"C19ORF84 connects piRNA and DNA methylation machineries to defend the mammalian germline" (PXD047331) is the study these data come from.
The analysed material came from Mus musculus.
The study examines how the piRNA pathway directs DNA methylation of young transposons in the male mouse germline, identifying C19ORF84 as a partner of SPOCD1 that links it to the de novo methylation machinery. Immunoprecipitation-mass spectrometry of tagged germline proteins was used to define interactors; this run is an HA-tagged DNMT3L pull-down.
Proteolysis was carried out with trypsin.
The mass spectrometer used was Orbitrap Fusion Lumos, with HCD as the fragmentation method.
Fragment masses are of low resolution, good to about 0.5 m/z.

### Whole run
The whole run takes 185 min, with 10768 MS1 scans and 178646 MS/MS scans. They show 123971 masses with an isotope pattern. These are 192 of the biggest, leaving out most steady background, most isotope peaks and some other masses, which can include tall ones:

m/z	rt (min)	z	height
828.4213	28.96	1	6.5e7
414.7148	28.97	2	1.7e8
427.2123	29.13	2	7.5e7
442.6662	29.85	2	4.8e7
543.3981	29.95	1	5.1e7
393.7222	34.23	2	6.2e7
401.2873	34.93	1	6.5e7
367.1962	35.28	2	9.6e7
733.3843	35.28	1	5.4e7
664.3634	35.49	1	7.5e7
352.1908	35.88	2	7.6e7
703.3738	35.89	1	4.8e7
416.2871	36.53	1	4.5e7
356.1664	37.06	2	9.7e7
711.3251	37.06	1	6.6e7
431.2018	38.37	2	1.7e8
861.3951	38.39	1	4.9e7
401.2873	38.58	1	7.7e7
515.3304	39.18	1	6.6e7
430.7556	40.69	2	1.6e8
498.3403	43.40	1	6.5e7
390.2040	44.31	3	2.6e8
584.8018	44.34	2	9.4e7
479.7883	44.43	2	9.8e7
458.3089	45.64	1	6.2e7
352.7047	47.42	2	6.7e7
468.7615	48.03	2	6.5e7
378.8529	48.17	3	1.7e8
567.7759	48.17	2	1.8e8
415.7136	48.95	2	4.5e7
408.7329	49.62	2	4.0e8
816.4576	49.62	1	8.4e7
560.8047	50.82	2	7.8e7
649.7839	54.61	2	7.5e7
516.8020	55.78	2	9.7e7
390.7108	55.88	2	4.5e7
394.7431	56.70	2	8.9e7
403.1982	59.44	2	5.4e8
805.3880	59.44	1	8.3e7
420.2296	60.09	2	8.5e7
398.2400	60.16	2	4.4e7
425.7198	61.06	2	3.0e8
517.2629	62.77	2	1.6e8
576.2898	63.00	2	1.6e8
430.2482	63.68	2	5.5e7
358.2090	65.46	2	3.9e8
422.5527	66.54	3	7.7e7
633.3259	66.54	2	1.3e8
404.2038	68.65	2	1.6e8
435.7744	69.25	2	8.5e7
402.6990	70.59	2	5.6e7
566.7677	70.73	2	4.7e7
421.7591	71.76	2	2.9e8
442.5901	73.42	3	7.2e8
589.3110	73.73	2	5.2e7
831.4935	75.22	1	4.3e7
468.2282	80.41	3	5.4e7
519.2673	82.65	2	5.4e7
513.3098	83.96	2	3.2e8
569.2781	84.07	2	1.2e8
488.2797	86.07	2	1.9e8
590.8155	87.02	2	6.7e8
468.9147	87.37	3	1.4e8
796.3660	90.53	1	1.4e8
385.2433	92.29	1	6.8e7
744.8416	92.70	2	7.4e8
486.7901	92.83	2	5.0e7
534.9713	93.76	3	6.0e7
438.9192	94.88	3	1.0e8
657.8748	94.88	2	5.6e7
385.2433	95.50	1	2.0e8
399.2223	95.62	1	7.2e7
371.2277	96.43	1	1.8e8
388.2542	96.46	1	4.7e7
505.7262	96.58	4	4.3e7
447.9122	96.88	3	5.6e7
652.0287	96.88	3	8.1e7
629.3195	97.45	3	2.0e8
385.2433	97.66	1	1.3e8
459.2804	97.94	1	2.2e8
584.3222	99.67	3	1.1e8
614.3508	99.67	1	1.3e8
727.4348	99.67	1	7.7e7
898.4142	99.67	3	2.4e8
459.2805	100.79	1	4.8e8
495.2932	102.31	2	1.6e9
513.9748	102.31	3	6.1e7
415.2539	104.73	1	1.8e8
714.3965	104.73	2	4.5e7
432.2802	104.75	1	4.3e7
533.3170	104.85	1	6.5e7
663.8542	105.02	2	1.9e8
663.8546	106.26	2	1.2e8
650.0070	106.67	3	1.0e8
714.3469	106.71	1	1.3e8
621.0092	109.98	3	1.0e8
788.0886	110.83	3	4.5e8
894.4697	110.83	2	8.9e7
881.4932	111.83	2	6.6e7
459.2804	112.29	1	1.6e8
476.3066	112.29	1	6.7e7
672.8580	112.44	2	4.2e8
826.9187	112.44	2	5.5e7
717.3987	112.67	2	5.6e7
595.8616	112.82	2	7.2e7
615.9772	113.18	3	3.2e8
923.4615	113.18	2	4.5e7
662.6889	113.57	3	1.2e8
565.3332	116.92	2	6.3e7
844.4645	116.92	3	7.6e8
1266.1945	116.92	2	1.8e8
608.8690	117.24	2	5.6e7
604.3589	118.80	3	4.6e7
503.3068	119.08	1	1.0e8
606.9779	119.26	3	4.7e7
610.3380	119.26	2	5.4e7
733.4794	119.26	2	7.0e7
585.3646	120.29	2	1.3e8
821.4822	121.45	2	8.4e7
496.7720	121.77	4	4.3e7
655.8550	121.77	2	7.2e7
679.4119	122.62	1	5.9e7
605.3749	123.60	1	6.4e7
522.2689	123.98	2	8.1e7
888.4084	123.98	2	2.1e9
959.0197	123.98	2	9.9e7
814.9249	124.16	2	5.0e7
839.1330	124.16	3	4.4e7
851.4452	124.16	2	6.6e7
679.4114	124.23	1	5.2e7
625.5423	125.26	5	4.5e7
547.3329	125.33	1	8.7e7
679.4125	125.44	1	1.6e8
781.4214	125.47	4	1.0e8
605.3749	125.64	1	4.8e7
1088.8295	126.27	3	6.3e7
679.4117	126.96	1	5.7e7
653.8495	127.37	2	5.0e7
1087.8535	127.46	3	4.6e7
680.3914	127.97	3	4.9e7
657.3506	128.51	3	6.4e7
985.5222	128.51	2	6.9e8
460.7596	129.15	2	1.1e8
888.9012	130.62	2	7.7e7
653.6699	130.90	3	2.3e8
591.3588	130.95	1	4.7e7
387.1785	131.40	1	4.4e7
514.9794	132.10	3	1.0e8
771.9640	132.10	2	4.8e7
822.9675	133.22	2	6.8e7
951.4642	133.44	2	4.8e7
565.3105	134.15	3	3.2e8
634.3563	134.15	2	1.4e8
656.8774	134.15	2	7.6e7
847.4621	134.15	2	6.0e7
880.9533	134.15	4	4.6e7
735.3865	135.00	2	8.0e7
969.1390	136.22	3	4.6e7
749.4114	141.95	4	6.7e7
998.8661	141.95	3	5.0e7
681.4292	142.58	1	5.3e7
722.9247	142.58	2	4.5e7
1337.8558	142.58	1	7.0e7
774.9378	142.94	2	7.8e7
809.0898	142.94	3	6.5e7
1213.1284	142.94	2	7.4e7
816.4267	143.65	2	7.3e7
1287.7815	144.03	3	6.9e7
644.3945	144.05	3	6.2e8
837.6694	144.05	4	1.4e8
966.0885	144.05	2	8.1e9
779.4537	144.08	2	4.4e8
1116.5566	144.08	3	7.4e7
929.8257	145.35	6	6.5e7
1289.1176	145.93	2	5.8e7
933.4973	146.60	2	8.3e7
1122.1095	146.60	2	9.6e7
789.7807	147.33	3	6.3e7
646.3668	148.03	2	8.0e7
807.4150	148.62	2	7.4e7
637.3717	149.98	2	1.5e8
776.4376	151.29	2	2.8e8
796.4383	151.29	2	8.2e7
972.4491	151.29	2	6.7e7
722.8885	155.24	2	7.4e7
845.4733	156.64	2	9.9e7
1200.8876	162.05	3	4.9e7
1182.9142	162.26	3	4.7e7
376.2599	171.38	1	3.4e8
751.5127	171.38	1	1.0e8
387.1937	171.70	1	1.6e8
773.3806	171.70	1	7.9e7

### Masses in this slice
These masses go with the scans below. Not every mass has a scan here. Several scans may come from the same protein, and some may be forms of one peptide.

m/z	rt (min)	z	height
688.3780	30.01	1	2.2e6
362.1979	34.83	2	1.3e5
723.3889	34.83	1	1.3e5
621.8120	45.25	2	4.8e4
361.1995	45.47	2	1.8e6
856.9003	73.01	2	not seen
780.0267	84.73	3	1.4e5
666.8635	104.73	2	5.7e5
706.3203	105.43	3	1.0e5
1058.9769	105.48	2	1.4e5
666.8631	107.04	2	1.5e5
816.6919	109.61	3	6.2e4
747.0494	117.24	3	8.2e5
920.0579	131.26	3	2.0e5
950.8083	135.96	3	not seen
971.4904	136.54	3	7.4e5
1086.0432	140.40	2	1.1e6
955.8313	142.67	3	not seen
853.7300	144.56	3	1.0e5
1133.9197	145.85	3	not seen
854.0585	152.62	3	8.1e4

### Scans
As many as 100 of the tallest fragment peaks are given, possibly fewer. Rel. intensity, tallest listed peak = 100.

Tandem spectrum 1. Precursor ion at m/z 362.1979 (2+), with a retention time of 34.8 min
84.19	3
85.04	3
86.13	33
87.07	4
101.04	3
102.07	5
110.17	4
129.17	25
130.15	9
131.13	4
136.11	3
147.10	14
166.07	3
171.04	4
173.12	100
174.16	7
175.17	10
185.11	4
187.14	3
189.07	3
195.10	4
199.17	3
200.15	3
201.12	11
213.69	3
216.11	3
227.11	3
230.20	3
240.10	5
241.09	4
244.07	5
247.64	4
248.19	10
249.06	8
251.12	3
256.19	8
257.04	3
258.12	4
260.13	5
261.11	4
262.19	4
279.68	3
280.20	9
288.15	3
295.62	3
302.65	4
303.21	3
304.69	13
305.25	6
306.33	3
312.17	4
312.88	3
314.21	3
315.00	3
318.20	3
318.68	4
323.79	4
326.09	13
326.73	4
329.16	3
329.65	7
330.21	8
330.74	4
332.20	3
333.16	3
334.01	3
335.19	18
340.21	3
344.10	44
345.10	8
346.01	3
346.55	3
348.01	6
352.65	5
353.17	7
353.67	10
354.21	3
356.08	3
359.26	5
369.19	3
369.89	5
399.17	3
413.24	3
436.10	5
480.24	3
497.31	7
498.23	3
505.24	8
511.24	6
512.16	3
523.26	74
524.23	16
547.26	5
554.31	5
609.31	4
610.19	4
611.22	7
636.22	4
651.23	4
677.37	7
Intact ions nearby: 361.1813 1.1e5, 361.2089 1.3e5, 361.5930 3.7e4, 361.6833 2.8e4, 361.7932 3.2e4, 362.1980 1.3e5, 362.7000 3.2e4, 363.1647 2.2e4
Fragment assignments: 147.10 (y1), 248.19 (y2), 335.19 (y3), 523.26 (y5), 201.12 (b2), 288.15 (b3), 129.17 (y1-H2O), 505.24 (y5-H2O), 173.12 (a2), 260.13 (a3), 86.13 (imm(L/I)), 524.23 (y5 iso1)
ID: SISTSTK 0.99
Protein: DnaJ homolog subfamily B member 6 (Dnajb6, O54946)

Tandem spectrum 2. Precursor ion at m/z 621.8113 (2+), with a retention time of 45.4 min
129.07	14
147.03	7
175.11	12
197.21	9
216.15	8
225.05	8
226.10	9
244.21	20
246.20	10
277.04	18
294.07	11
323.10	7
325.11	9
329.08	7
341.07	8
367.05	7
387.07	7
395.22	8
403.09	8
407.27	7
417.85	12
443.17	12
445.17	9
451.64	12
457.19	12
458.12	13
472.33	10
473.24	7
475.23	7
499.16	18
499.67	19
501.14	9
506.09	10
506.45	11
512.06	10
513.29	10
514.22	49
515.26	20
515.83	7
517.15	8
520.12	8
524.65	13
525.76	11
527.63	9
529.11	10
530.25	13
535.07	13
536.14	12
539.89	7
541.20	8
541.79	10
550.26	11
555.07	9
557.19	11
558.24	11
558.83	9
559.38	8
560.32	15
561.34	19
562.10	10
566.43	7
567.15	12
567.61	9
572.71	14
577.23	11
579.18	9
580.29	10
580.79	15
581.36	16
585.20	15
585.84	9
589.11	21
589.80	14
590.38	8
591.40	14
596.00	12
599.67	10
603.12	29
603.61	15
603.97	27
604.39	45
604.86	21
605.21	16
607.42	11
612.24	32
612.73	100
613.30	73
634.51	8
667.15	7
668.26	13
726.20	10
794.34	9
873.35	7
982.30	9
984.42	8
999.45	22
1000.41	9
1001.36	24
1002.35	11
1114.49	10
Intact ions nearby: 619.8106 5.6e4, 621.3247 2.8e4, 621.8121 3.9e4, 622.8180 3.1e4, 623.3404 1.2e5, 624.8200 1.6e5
Fragment assignments: 147.03 (y1), 244.21 (y2), 873.35 (y7), 1001.36 (y9), 1114.49 (y10), 530.25 (b5), 999.45 (b9), 129.07 (y1-H2O), 226.10 (y2-H2O), 566.43 (y5-H2O), 225.05 (b2-NH3), 513.29 (b5-NH3), 612.73 (prec-H2O++), 1000.41 (b9 iso1), 1002.35 (y9 iso1)
ID: KIGAC(cam)EPNEPK 0.85; KDPAYSYDKR 0.10

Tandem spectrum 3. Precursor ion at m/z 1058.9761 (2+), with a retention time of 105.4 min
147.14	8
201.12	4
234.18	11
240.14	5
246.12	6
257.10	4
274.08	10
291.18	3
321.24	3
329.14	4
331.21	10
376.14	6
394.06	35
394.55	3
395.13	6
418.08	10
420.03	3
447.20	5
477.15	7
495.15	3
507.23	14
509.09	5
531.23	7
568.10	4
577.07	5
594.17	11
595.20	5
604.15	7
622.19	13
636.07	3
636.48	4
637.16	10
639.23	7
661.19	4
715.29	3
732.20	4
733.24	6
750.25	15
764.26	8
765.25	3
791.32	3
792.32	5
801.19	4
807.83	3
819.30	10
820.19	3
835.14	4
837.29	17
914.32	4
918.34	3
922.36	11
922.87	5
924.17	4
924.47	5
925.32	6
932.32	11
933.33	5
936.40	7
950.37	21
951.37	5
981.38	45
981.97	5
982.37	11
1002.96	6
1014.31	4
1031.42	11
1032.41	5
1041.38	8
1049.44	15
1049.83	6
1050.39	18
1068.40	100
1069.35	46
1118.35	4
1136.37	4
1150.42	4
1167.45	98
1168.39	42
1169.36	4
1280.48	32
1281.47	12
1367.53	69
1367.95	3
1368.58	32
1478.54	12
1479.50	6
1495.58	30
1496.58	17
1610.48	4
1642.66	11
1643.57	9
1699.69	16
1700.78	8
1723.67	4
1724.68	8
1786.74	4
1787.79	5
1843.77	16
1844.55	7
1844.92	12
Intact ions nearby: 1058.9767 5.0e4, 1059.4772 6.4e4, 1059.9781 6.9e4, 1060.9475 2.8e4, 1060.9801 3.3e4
Fragment assignments: 147.14 (y1), 234.18 (y2), 394.06 (y3), 507.23 (y4), 764.26 (y6), 924.47 (y7), 981.38 (y8), 1068.40 (y9), 1167.45 (y10), 1280.48 (y11), 1367.53 (y12), 1495.58 (y13), 1642.66 (y14), 1699.69 (y15), 1786.74 (y16), 1843.77 (y17), 274.08 (b2), 331.21 (b3), 418.08 (b4), 622.19 (b6), 750.25 (b7), 837.29 (b8), 950.37 (b9), 1049.44 (b10), 1136.37 (b11), 1610.48 (b15), 1723.67 (b16), 376.14 (y3-H2O), 1150.42 (y10-NH3), 1478.54 (y13-NH3), 604.15 (b6-H2O), 732.20 (b7-H2O), 733.24 (b7-NH3), 819.30 (b8-H2O), 932.32 (b9-H2O), 1031.42 (b10-H2O), 246.12 (a2), 447.20 (a5), 594.17 (a6), 922.36 (y17++ or a9), 765.25 (y6 iso1), 951.37 (b9 iso1), 1069.35 (y9 iso1), 1168.39 (y10 iso1), 1281.47 (y11 iso1), 1479.50 (y13-NH3 iso1), 1496.58 (y13 iso1), 1643.57 (y14 iso1), 1700.78 (y15 iso1), 1787.79 (y16 iso1)
ID: LC(cam)GSGFQSIVSGC(cam)QEIC(cam)SK 0.99
Protein: 3-ketoacyl-CoA thiolase, mitochondrial (Acaa2, Q8BWT1)

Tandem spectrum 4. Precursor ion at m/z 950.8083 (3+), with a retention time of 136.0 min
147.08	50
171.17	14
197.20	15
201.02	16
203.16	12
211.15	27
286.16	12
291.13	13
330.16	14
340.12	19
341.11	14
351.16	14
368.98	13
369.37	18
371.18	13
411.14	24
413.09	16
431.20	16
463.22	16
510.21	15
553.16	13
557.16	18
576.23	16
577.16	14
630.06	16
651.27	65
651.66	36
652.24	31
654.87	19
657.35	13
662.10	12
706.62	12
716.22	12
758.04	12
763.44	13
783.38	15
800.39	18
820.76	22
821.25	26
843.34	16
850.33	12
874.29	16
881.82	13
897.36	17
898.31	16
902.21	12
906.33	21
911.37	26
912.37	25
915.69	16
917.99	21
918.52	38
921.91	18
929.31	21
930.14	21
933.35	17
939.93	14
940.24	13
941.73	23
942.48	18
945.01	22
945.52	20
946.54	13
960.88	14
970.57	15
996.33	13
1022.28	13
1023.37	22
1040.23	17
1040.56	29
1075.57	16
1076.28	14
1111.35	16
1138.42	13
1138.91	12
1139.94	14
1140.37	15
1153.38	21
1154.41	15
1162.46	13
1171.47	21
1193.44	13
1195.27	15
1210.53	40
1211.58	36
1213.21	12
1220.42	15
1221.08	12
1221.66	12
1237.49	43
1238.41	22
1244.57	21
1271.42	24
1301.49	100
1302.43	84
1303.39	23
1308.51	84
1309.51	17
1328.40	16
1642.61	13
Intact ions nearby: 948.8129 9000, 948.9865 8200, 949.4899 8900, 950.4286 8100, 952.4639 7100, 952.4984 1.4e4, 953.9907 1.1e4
Fragment assignments: 147.08 (y1), 557.16 (y4), 1301.49 (y10), 651.27 (y10++), 821.25 (y13++), 906.33 (y15++), 970.57 (y16++), 1171.47 (y19++), 1220.42 (y20++), 411.14 (b4), 510.21 (b5), 783.38 (b7), 911.37 (b8), 1040.56 (b9), 1210.53 (b11), 929.31 (y7-NH3), 1138.42 (b20-H2O++), 945.01 (prec-H2O+++), 1211.58 (b11 iso1), 1302.43 (y10 iso1)
ID: VPLTVC(cam)LQELGPLEPEEM(ox)IEHC(cam)LK 0.99
Protein: Sister chromatid cohesion protein DCC1 (DSCC1, Q14AI0)

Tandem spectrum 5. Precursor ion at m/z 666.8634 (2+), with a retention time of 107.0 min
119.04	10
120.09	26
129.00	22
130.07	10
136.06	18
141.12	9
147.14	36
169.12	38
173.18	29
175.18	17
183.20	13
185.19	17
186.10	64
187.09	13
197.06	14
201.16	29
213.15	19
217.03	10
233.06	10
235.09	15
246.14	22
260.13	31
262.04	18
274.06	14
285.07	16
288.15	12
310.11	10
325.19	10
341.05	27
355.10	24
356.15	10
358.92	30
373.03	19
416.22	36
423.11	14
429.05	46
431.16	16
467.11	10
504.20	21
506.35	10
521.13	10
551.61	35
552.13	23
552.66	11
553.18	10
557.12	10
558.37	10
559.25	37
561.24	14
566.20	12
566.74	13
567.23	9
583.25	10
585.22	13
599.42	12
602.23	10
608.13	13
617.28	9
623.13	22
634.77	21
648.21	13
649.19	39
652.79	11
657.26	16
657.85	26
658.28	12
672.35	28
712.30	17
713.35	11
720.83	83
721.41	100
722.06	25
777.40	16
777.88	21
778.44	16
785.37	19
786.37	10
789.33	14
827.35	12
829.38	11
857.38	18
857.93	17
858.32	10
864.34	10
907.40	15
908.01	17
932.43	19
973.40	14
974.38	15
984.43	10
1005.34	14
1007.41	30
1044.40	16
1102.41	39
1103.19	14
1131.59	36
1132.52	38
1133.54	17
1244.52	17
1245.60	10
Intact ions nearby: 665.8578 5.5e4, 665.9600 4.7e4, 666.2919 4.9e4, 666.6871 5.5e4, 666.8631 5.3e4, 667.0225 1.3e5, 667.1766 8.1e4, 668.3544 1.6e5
Fragment assignments: 147.14 (y1), 246.14 (y2), 431.16 (y4), 559.25 (y5), 672.35 (y6), 785.37 (y7), 932.43 (y8), 1132.52 (y10), 566.74 (y10++), 617.28 (y11++), 201.16 (b2), 173.18 (a2), 657.85 (prec-H2O++), 786.37 (y7 iso1), 1133.54 (y10 iso1)
ID: VTAEM(ox)LLQNAVK 0.99
Protein: Sister chromatid cohesion protein DCC1 (DSCC1, Q14AI0)

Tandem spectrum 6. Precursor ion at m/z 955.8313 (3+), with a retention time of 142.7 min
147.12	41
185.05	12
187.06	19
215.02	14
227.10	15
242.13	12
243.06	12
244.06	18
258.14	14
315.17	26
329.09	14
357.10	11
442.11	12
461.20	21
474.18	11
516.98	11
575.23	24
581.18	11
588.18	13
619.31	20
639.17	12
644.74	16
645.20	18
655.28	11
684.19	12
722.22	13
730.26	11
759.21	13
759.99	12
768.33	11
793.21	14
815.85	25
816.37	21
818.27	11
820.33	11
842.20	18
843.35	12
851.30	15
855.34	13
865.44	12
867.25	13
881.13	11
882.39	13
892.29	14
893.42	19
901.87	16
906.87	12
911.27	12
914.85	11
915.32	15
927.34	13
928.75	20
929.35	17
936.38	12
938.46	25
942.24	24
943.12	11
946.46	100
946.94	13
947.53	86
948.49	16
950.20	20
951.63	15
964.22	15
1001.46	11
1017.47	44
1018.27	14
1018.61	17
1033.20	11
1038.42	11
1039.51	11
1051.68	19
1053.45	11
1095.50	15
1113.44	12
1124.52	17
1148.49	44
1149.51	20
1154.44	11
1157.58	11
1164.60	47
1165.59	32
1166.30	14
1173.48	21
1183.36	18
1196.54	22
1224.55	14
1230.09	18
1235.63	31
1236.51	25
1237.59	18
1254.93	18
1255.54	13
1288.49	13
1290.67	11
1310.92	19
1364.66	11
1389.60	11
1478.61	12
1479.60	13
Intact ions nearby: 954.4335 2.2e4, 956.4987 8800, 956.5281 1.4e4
Fragment assignments: 147.12 (y1), 461.20 (y4), 946.46 (y8), 1017.47 (y9), 1164.60 (y10), 1235.63 (y11), 1364.66 (y12), 1148.49 (y20++), 242.13 (b3), 329.09 (b4), 1173.48 (b11), 644.74 (b12++), 815.85 (b15++), 851.30 (b16++), 258.14 (y2-NH3), 929.35 (b9-H2O), 474.18 (b9++ or y8++), 1165.59 (y10 iso1), 1236.51 (y11 iso1)
ID: AGLSLKDM(ox)DLIDVNEAFAPQFLSVQK 0.98
Protein: 3-ketoacyl-CoA thiolase, mitochondrial (Acaa2, Q8BWT1)

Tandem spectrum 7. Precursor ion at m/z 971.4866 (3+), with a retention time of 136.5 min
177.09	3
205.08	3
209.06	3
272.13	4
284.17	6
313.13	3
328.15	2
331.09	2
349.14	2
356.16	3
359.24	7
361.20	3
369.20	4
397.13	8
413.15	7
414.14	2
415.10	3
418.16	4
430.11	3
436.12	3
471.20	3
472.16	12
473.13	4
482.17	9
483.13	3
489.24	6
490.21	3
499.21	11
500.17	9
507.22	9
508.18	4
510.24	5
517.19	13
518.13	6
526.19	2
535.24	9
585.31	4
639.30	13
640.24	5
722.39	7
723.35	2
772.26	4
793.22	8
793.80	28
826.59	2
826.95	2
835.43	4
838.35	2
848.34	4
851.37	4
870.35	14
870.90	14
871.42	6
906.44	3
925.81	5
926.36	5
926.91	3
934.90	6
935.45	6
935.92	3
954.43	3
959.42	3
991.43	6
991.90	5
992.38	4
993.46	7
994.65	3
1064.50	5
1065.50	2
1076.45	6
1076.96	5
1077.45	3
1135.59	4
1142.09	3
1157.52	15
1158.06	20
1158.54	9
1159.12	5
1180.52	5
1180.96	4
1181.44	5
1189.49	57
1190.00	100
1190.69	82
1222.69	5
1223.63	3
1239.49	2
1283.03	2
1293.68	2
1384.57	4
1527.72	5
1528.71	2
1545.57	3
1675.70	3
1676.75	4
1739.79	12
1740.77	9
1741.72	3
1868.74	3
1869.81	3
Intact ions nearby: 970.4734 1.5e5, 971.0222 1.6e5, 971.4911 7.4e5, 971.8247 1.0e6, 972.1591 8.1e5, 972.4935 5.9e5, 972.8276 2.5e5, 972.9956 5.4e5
Fragment assignments: 272.13 (y2), 359.24 (y3), 472.16 (y4), 585.31 (y5), 722.39 (y6), 835.43 (y7), 906.44 (y8), 993.46 (y9), 1064.50 (y10), 1135.59 (y11), 1222.69 (y12), 1293.68 (y13), 1527.72 (y15), 1739.79 (y17), 870.35 (y17++), 1868.74 (y18), 934.90 (y18++), 991.43 (y19++), 1076.45 (y21++), 1190.00 (y23++), 793.80 (y23+++), 205.08 (b2), 349.14 (b4), 436.12 (b5), 535.24 (b6), 331.09 (b4-H2O), 517.19 (b6-H2O), 177.09 (a2), 507.22 (a6), 473.13 (y4 iso1), 518.13 (b6-H2O iso1), 723.35 (y6 iso1), 994.65 (y9 iso1), 1065.50 (y10 iso1), 1223.63 (y12 iso1), 1528.71 (y15 iso1), 1740.77 (y17 iso1), 1869.81 (y18 iso1)
ID: GFGSSVPEGLIEPDSM(ox)ASAASALHLLSPR 0.98
Protein: Enhancer of mRNA-decapping protein 4 (Edc4, Q3UJB9) (or a close relative)

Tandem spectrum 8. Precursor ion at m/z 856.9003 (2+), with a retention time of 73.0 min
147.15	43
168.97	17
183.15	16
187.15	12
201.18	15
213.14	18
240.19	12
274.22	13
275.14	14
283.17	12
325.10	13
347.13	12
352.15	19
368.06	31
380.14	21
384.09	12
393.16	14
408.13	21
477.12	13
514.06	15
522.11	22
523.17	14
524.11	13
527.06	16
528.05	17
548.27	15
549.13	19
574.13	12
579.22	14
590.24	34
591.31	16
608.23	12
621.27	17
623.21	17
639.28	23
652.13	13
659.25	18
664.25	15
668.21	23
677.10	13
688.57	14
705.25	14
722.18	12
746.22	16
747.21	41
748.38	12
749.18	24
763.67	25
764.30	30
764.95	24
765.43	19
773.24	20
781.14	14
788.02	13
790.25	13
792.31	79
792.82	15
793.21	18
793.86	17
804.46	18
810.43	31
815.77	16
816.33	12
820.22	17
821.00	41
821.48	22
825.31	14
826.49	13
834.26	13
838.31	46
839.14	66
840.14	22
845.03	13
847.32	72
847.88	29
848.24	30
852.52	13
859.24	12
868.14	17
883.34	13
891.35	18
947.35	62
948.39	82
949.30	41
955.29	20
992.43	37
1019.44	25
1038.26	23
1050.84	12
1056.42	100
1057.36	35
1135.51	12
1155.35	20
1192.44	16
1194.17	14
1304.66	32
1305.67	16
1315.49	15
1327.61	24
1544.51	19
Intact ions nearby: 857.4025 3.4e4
Fragment assignments: 393.16 (y3), 668.21 (y5), 955.29 (y8), 1056.42 (y9), 1155.35 (y10), 1327.61 (y12), 792.31 (y14++), 1192.44 (b11), 764.30 (y6-NH3), 240.19 (b2-H2O), 368.06 (b3-H2O), 639.28 (b6-H2O), 847.88 (prec-H2O++), 1057.36 (y9 iso1)
ID: EQQATVTSSIM(ox)QAM(ox)R 0.99
Protein: Enhancer of mRNA-decapping protein 4 (Edc4, Q3UJB9)

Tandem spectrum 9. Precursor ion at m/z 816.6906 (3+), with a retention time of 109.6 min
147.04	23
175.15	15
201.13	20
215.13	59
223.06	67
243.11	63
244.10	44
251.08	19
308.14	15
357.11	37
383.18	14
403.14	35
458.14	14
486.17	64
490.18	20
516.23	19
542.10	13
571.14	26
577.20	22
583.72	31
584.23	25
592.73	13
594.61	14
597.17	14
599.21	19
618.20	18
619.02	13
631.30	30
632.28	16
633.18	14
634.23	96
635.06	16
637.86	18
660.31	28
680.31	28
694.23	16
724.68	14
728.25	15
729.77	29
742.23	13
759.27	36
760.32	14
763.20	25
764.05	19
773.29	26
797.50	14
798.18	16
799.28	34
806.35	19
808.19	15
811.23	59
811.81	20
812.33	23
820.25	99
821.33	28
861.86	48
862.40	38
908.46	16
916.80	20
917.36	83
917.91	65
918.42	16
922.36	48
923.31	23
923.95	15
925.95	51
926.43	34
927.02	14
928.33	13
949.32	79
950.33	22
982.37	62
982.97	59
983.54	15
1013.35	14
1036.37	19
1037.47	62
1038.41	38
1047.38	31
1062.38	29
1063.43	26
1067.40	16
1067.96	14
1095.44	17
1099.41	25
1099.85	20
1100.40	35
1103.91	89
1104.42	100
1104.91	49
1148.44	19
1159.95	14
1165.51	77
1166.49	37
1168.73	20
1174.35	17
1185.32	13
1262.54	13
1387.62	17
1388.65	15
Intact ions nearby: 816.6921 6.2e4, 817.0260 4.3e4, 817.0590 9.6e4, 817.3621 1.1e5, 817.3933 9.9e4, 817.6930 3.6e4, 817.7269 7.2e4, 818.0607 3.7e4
Fragment assignments: 175.15 (y1), 403.14 (y3), 516.23 (y4), 631.30 (y5), 759.27 (y6), 922.36 (y7), 1037.47 (y8), 1165.51 (y9), 1099.41 (y18++), 251.08 (b2), 308.14 (b3), 542.10 (b9++), 592.73 (b10++), 1148.44 (y9-NH3), 694.23 (b6-H2O), 223.06 (a2), 632.28 (y5 iso1), 760.32 (y6 iso1), 923.31 (y7 iso1), 1038.41 (y8 iso1), 1166.49 (y9 iso1)
ID: SYGM(ox)WAHSM(ox)TVQDYQDLIDR 0.99
Protein: Arginyl-tRNA--protein transferase 1 (Ate1, Q9Z2A5)

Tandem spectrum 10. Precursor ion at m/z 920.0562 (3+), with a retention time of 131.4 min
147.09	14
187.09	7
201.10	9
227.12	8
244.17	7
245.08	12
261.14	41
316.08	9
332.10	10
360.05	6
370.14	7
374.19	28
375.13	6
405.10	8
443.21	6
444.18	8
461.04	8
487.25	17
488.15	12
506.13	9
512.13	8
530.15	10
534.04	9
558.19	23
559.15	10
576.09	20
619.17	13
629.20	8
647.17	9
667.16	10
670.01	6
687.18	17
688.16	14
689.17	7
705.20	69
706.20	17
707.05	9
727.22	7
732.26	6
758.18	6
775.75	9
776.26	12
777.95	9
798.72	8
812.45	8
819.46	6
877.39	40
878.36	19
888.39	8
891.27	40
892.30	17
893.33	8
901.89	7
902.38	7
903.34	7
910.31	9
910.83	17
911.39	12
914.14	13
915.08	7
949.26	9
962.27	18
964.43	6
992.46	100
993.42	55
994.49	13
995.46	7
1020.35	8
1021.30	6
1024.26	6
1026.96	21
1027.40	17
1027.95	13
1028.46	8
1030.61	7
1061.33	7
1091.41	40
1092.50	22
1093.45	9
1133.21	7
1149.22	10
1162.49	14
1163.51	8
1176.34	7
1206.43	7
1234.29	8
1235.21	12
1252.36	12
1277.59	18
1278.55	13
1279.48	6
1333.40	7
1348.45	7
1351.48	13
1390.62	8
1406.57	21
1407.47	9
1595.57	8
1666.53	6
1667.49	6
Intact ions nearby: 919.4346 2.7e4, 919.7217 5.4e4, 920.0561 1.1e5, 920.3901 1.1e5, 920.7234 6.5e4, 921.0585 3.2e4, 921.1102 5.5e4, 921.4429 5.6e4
Fragment assignments: 147.09 (y1), 261.14 (y2), 374.19 (y3), 487.25 (y4), 558.19 (y5), 877.39 (y8), 992.46 (y9), 1162.49 (y11), 1277.59 (y12), 1406.57 (y13), 1149.22 (y21++), 332.10 (b3), 461.04 (b4), 576.09 (b5), 705.20 (b6), 949.26 (b8), 1252.36 (b11), 1351.48 (b12), 1595.57 (b14), 798.72 (b14++), 1666.53 (b15), 687.18 (b6-H2O), 1133.21 (b10-H2O), 1234.29 (b11-H2O), 1235.21 (b11-NH3), 1333.40 (b12-H2O), 667.16 (b12-H2O++), 1026.96 (b19++ or y19++), 1091.41 (y10 or y20++), 375.13 (y3 iso1), 559.15 (y5 iso1), 706.20 (b6 iso1), 878.36 (y8 iso1), 993.42 (y9 iso1), 1163.51 (y11 iso1), 1278.55 (y12 iso1), 1407.47 (y13 iso1), 1667.49 (b15 iso1)
ID: GNC(cam)EDEPM(ox)DSTVEDAVDGDFALINK via the M+1 peak 0.95
Protein: Arginyl-tRNA--protein transferase 1 (Ate1, Q9Z2A5)

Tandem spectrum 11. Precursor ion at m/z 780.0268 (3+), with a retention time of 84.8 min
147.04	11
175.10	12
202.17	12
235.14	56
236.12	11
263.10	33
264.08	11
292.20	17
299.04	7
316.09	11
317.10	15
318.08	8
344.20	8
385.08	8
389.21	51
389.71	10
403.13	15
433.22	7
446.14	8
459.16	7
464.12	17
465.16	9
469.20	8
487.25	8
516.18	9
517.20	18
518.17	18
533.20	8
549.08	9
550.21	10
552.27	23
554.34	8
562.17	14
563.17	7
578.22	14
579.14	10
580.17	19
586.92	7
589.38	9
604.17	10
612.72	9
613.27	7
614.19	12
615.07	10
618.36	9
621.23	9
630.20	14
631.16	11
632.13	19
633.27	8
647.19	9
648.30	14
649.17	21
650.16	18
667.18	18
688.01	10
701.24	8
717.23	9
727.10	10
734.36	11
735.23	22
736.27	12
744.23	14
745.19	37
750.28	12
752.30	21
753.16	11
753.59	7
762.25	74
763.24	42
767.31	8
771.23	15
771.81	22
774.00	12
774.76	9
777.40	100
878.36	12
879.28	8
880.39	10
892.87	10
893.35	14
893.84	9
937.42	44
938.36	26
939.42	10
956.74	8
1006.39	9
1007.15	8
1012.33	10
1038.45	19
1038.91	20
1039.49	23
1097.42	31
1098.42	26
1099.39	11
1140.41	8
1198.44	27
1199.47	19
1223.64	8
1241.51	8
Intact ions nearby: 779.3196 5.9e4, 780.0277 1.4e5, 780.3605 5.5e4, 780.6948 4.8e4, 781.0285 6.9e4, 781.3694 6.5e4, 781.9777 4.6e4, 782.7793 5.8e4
Fragment assignments: 175.10 (y1), 389.21 (y3), 552.27 (y4), 777.40 (y6), 937.42 (y7), 469.20 (y7++), 1097.42 (y8), 1198.44 (y9), 892.87 (y14++), 1038.91 (y16++), 263.10 (b2), 554.34 (b4), 750.28 (b6), 1140.41 (b9), 1241.51 (b10), 621.23 (b10++), 701.24 (b11++), 880.39 (b7-NH3), 1223.64 (b10-H2O), 235.14 (a2), 774.00 (prec-H2O+++), 938.36 (y7 iso1), 1098.42 (y8 iso1), 1199.47 (y9 iso1)
ID: YVYKPVM(ox)DQTC(cam)C(cam)PQYTIR 0.99
Protein: Arginyl-tRNA--protein transferase 1 (Ate1, Q9Z2A5)

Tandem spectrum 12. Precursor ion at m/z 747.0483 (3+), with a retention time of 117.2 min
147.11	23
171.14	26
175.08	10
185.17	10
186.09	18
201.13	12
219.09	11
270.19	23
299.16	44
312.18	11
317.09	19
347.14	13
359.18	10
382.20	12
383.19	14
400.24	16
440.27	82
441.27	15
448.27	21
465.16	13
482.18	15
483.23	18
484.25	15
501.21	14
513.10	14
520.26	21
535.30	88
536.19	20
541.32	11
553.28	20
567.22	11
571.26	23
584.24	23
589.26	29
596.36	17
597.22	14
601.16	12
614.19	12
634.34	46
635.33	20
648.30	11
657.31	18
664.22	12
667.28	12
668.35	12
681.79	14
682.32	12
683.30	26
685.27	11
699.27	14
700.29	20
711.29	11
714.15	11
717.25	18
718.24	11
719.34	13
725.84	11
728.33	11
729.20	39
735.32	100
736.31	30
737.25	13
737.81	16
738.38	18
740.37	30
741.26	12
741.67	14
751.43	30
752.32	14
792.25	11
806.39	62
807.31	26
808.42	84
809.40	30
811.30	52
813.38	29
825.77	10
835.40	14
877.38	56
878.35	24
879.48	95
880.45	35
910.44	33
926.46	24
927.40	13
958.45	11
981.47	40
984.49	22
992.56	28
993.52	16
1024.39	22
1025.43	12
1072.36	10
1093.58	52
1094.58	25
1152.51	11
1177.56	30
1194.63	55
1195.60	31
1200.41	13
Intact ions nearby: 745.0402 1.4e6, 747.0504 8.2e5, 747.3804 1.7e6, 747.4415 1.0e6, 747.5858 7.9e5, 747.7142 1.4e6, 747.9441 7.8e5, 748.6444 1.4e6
Fragment assignments: 175.08 (y1), 448.27 (y4), 535.30 (y5), 634.34 (y6), 735.32 (y7), 806.39 (y8), 877.38 (y9), 1024.39 (y10), 1152.51 (y11), 835.40 (y16++), 171.14 (b2), 270.19 (b3), 571.26 (b6), 699.27 (b7), 958.45 (b10), 681.79 (b13++), 553.28 (b6-H2O), 717.25 (b14++ or y7-H2O), 536.19 (y5 iso1), 635.33 (y6 iso1), 736.31 (y7 iso1), 807.31 (y8 iso1), 878.35 (y9 iso1), 1025.43 (y10 iso1)
ID: GLVSTLQSATEQM(ox)AATVSSSVR 0.99
Protein: Enhancer of mRNA-decapping protein 4 (Edc4, Q3UJB9)

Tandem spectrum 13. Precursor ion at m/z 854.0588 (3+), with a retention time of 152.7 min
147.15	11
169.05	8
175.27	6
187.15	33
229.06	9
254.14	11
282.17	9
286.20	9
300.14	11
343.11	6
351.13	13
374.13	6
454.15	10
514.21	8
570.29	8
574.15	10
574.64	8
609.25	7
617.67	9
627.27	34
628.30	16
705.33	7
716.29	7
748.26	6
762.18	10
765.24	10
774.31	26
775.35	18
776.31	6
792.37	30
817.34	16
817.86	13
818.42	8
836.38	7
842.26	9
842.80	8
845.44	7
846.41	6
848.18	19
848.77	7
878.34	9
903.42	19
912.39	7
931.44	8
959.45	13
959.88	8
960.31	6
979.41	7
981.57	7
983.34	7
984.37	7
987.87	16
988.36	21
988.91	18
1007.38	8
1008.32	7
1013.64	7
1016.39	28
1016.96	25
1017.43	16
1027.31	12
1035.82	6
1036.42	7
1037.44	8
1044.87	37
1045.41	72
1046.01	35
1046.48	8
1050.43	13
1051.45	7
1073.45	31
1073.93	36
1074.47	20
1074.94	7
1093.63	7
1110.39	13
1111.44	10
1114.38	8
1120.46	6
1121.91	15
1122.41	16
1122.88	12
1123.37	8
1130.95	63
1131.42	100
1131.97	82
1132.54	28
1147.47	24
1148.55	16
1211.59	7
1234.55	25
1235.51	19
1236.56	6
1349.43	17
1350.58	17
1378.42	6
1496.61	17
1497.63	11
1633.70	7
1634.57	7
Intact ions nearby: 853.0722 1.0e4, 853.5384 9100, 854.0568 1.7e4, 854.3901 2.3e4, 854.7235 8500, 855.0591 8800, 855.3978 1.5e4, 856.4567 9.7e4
Fragment assignments: 570.29 (y4), 627.27 (y5), 774.31 (y6), 903.42 (y7), 1050.43 (y8), 1147.47 (y9), 574.15 (y9++), 1234.55 (y10), 617.67 (y10++), 1349.43 (y11), 1496.61 (y12), 1633.70 (y13), 817.34 (y13++), 959.45 (y17++), 988.36 (y18++), 1016.39 (y19++), 1045.41 (y20++), 1073.93 (y21++), 1131.42 (y22++), 792.37 (y23+++), 187.15 (b2), 300.14 (b3), 1211.59 (b14), 1120.46 (b23++), 609.25 (y5-H2O), 1007.38 (y19-H2O++), 169.05 (b2-H2O), 282.17 (b3-H2O), 454.15 (b5-H2O), 848.18 (prec-H2O+++), 628.30 (y5 iso1), 1051.45 (y8 iso1), 1148.55 (y9 iso1), 1235.51 (y10 iso1), 1350.58 (y11 iso1), 1497.63 (y12 iso1), 1634.57 (y13 iso1)
ID: EGLN(deam)GGGGGGGIHFDSPFEFGFTFR 0.45
Protein: DnaJ homolog subfamily B member 6 (Dnajb6, O54946), if the peptide is right

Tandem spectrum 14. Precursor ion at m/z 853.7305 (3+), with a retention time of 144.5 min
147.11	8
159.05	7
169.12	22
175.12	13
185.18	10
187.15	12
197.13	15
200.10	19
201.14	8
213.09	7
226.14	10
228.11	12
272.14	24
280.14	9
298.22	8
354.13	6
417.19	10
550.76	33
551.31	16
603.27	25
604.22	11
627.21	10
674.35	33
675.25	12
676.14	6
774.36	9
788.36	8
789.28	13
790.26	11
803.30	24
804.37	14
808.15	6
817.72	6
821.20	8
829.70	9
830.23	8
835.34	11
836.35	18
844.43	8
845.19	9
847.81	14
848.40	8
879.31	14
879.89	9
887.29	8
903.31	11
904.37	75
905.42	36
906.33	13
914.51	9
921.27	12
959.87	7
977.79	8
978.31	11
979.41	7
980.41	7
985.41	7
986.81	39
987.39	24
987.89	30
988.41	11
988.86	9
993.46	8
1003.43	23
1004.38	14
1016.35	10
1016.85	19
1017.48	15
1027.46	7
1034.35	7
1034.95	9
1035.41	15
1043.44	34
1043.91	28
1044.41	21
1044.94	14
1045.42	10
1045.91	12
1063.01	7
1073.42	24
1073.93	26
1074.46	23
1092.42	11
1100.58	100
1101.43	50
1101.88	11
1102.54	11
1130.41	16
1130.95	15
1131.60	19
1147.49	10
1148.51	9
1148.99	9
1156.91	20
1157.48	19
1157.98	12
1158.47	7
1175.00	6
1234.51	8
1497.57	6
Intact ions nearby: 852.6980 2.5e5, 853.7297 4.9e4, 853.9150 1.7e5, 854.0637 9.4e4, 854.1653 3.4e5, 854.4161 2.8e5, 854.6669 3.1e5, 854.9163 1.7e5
Fragment assignments: 175.12 (y1), 627.21 (y5), 774.36 (y6), 903.31 (y7), 1147.49 (y9), 1234.51 (y10), 817.72 (y13++), 959.87 (y17++), 1016.85 (y19++), 1073.93 (y21++), 1130.95 (y22++), 187.15 (b2), 169.12 (b2-H2O), 159.05 (a2), 272.14 (a3), 986.81 (b21-H2O++ or b21-NH3++), 847.81 (prec-H2O+++)
ID: EGLNGGGGGGGIHFDSPFEFGFTFR 0.99
Protein: DnaJ homolog subfamily B member 6 (Dnajb6, O54946)

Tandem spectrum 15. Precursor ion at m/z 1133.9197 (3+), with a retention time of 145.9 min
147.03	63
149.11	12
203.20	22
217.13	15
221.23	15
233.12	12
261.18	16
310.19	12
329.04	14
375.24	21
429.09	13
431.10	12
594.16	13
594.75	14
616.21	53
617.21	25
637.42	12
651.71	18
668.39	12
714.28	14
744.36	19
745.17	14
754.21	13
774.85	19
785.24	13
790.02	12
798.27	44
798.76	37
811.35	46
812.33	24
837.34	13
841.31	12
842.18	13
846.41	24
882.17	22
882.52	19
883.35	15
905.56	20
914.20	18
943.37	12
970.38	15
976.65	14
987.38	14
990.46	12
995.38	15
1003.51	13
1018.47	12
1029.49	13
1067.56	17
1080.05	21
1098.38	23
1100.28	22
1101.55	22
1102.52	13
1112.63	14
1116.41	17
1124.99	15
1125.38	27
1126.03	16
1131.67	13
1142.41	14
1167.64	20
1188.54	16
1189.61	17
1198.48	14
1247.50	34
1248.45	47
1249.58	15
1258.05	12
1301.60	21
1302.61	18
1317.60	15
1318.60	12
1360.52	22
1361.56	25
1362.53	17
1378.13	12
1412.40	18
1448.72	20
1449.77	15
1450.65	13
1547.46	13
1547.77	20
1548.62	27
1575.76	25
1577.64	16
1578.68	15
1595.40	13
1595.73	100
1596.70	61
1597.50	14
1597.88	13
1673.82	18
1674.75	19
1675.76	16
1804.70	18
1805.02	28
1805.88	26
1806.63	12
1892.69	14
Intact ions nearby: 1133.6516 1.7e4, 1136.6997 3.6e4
Fragment assignments: 147.03 (y1), 310.19 (y2), 754.21 (y7), 811.35 (y8), 882.52 (y9), 995.38 (y10), 1595.73 (y16), 798.27 (y16++), 976.65 (y20++), 1378.13 (y26++), 261.18 (b2), 1188.54 (b10), 594.75 (b10++), 1301.60 (b11), 1448.72 (b12), 1547.77 (b13), 1805.02 (b16), 1577.64 (y16-H2O), 1673.82 (b15-H2O), 233.12 (a2), 1167.64 (y12 or b21++), 812.33 (y8 iso1), 1302.61 (b11 iso1), 1449.77 (b12 iso1), 1578.68 (y16-H2O iso1), 1596.70 (y16 iso1), 1674.75 (b15-H2O iso1), 1805.88 (b16 iso1)
ID: LFGTLLEREELFVGSLPSEDTALAGSQGATYK 0.98
Protein: Nucleolar complex protein 4 homolog (Noc4l, Q8BHY2)

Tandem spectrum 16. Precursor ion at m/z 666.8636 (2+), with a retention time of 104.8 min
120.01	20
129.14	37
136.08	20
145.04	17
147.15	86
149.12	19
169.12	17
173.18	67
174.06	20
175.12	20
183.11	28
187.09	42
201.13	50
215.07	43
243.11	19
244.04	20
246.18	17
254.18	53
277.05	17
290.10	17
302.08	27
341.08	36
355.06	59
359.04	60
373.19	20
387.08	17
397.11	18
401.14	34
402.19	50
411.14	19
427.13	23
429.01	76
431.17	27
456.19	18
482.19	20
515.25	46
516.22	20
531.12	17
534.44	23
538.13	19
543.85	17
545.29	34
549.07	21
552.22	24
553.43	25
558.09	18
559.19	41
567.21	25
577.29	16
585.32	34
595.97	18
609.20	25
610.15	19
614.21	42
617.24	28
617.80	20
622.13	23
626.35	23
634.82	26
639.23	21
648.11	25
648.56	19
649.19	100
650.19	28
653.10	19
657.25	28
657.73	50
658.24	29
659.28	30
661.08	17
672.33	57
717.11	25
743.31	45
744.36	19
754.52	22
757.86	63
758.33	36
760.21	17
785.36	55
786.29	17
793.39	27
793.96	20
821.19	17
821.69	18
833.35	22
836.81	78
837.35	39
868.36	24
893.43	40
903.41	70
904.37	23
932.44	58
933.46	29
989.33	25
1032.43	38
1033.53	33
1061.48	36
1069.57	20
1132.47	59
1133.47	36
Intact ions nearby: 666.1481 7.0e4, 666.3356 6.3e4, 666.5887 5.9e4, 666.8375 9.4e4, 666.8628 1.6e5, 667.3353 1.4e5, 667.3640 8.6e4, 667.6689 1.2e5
The same precursor as scan 5, but 2 min earlier. Recurring here: scan 5's y2, y4, y5, y6, y7, y8, y10 and y11++.
Fragment assignments: 147.15 (y1), 246.18 (y2), 431.17 (y4), 559.19 (y5), 672.33 (y6), 785.36 (y7), 932.44 (y8), 1061.48 (y9), 1132.47 (y10), 617.24 (y11++), 201.13 (b2), 401.14 (b4), 661.08 (b6), 183.11 (b2-H2O), 173.18 (a2), 244.04 (a3), 373.19 (a4), 657.73 (prec-H2O++), 786.29 (y7 iso1), 933.46 (y8 iso1), 1133.47 (y10 iso1)
ID: VTAEM(ox)LLQNAVK 0.99
Protein: Sister chromatid cohesion protein DCC1 (DSCC1, Q14AI0)

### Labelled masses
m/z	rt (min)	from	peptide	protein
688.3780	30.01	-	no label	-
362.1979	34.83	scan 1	SISTSTK	Dnajb6
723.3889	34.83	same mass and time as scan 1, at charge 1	SISTSTK	Dnajb6
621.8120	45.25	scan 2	KIGAC(cam)EPNEPK	-
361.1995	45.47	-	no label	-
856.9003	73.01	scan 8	EQQATVTSSIM(ox)QAM(ox)R	Edc4
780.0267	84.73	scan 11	YVYKPVM(ox)DQTC(cam)C(cam)PQYTIR	Ate1
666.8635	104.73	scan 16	VTAEM(ox)LLQNAVK	DSCC1
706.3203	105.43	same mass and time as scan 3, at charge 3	LC(cam)GSGFQSIVSGC(cam)QEIC(cam)SK	Acaa2
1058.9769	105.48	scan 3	LC(cam)GSGFQSIVSGC(cam)QEIC(cam)SK	Acaa2
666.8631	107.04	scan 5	VTAEM(ox)LLQNAVK	DSCC1
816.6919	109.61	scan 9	SYGM(ox)WAHSM(ox)TVQDYQDLIDR	Ate1
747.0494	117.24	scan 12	GLVSTLQSATEQM(ox)AATVSSSVR	Edc4
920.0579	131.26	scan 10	GNC(cam)EDEPM(ox)DSTVEDAVDGDFALINK via the M+1 peak	Ate1
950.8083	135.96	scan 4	VPLTVC(cam)LQELGPLEPEEM(ox)IEHC(cam)LK	DSCC1
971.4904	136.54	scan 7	GFGSSVPEGLIEPDSM(ox)ASAASALHLLSPR	Edc4 (or a close relative)
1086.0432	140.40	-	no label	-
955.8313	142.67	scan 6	AGLSLKDM(ox)DLIDVNEAFAPQFLSVQK	Acaa2
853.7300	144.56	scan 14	EGLNGGGGGGGIHFDSPFEFGFTFR	Dnajb6
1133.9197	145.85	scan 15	LFGTLLEREELFVGSLPSEDTALAGSQGATYK	Noc4l
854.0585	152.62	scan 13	EGLN(deam)GGGGGGGIHFDSPFEFGFTFR (only a guess)	Dnajb6, if the peptide is right

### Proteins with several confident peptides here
- Scans 1 and 14: 2 peptides of DnaJ homolog subfamily B member 6 (Dnajb6, O54946). These scans cover residues 71-95 and 191-197 of its 365 residues. Scan 13 may belong here too.
- Scans 3 and 6: 2 peptides of 3-ketoacyl-CoA thiolase, mitochondrial (Acaa2, Q8BWT1). These scans cover residues 91-109 and 307-332 of its 397 residues.
- Scans 4, 5 and 16: 2 peptides of Sister chromatid cohesion protein DCC1 (DSCC1, Q14AI0). These scans cover residues 230-253 and 277-288 of its 399 residues.
- Scans 7, 8 and 12: 3 peptides of Enhancer of mRNA-decapping protein 4 (Edc4, Q3UJB9). These scans cover residues 759-787, 1181-1202 and 1238-1252 of its 1406 residues. 1 of the peptides could also come from a close relative.
- Scans 9, 10 and 11: 3 peptides of Arginyl-tRNA--protein transferase 1 (Ate1, Q9Z2A5). These scans cover residues 34-53, 61-78 and 109-133 of its 516 residues.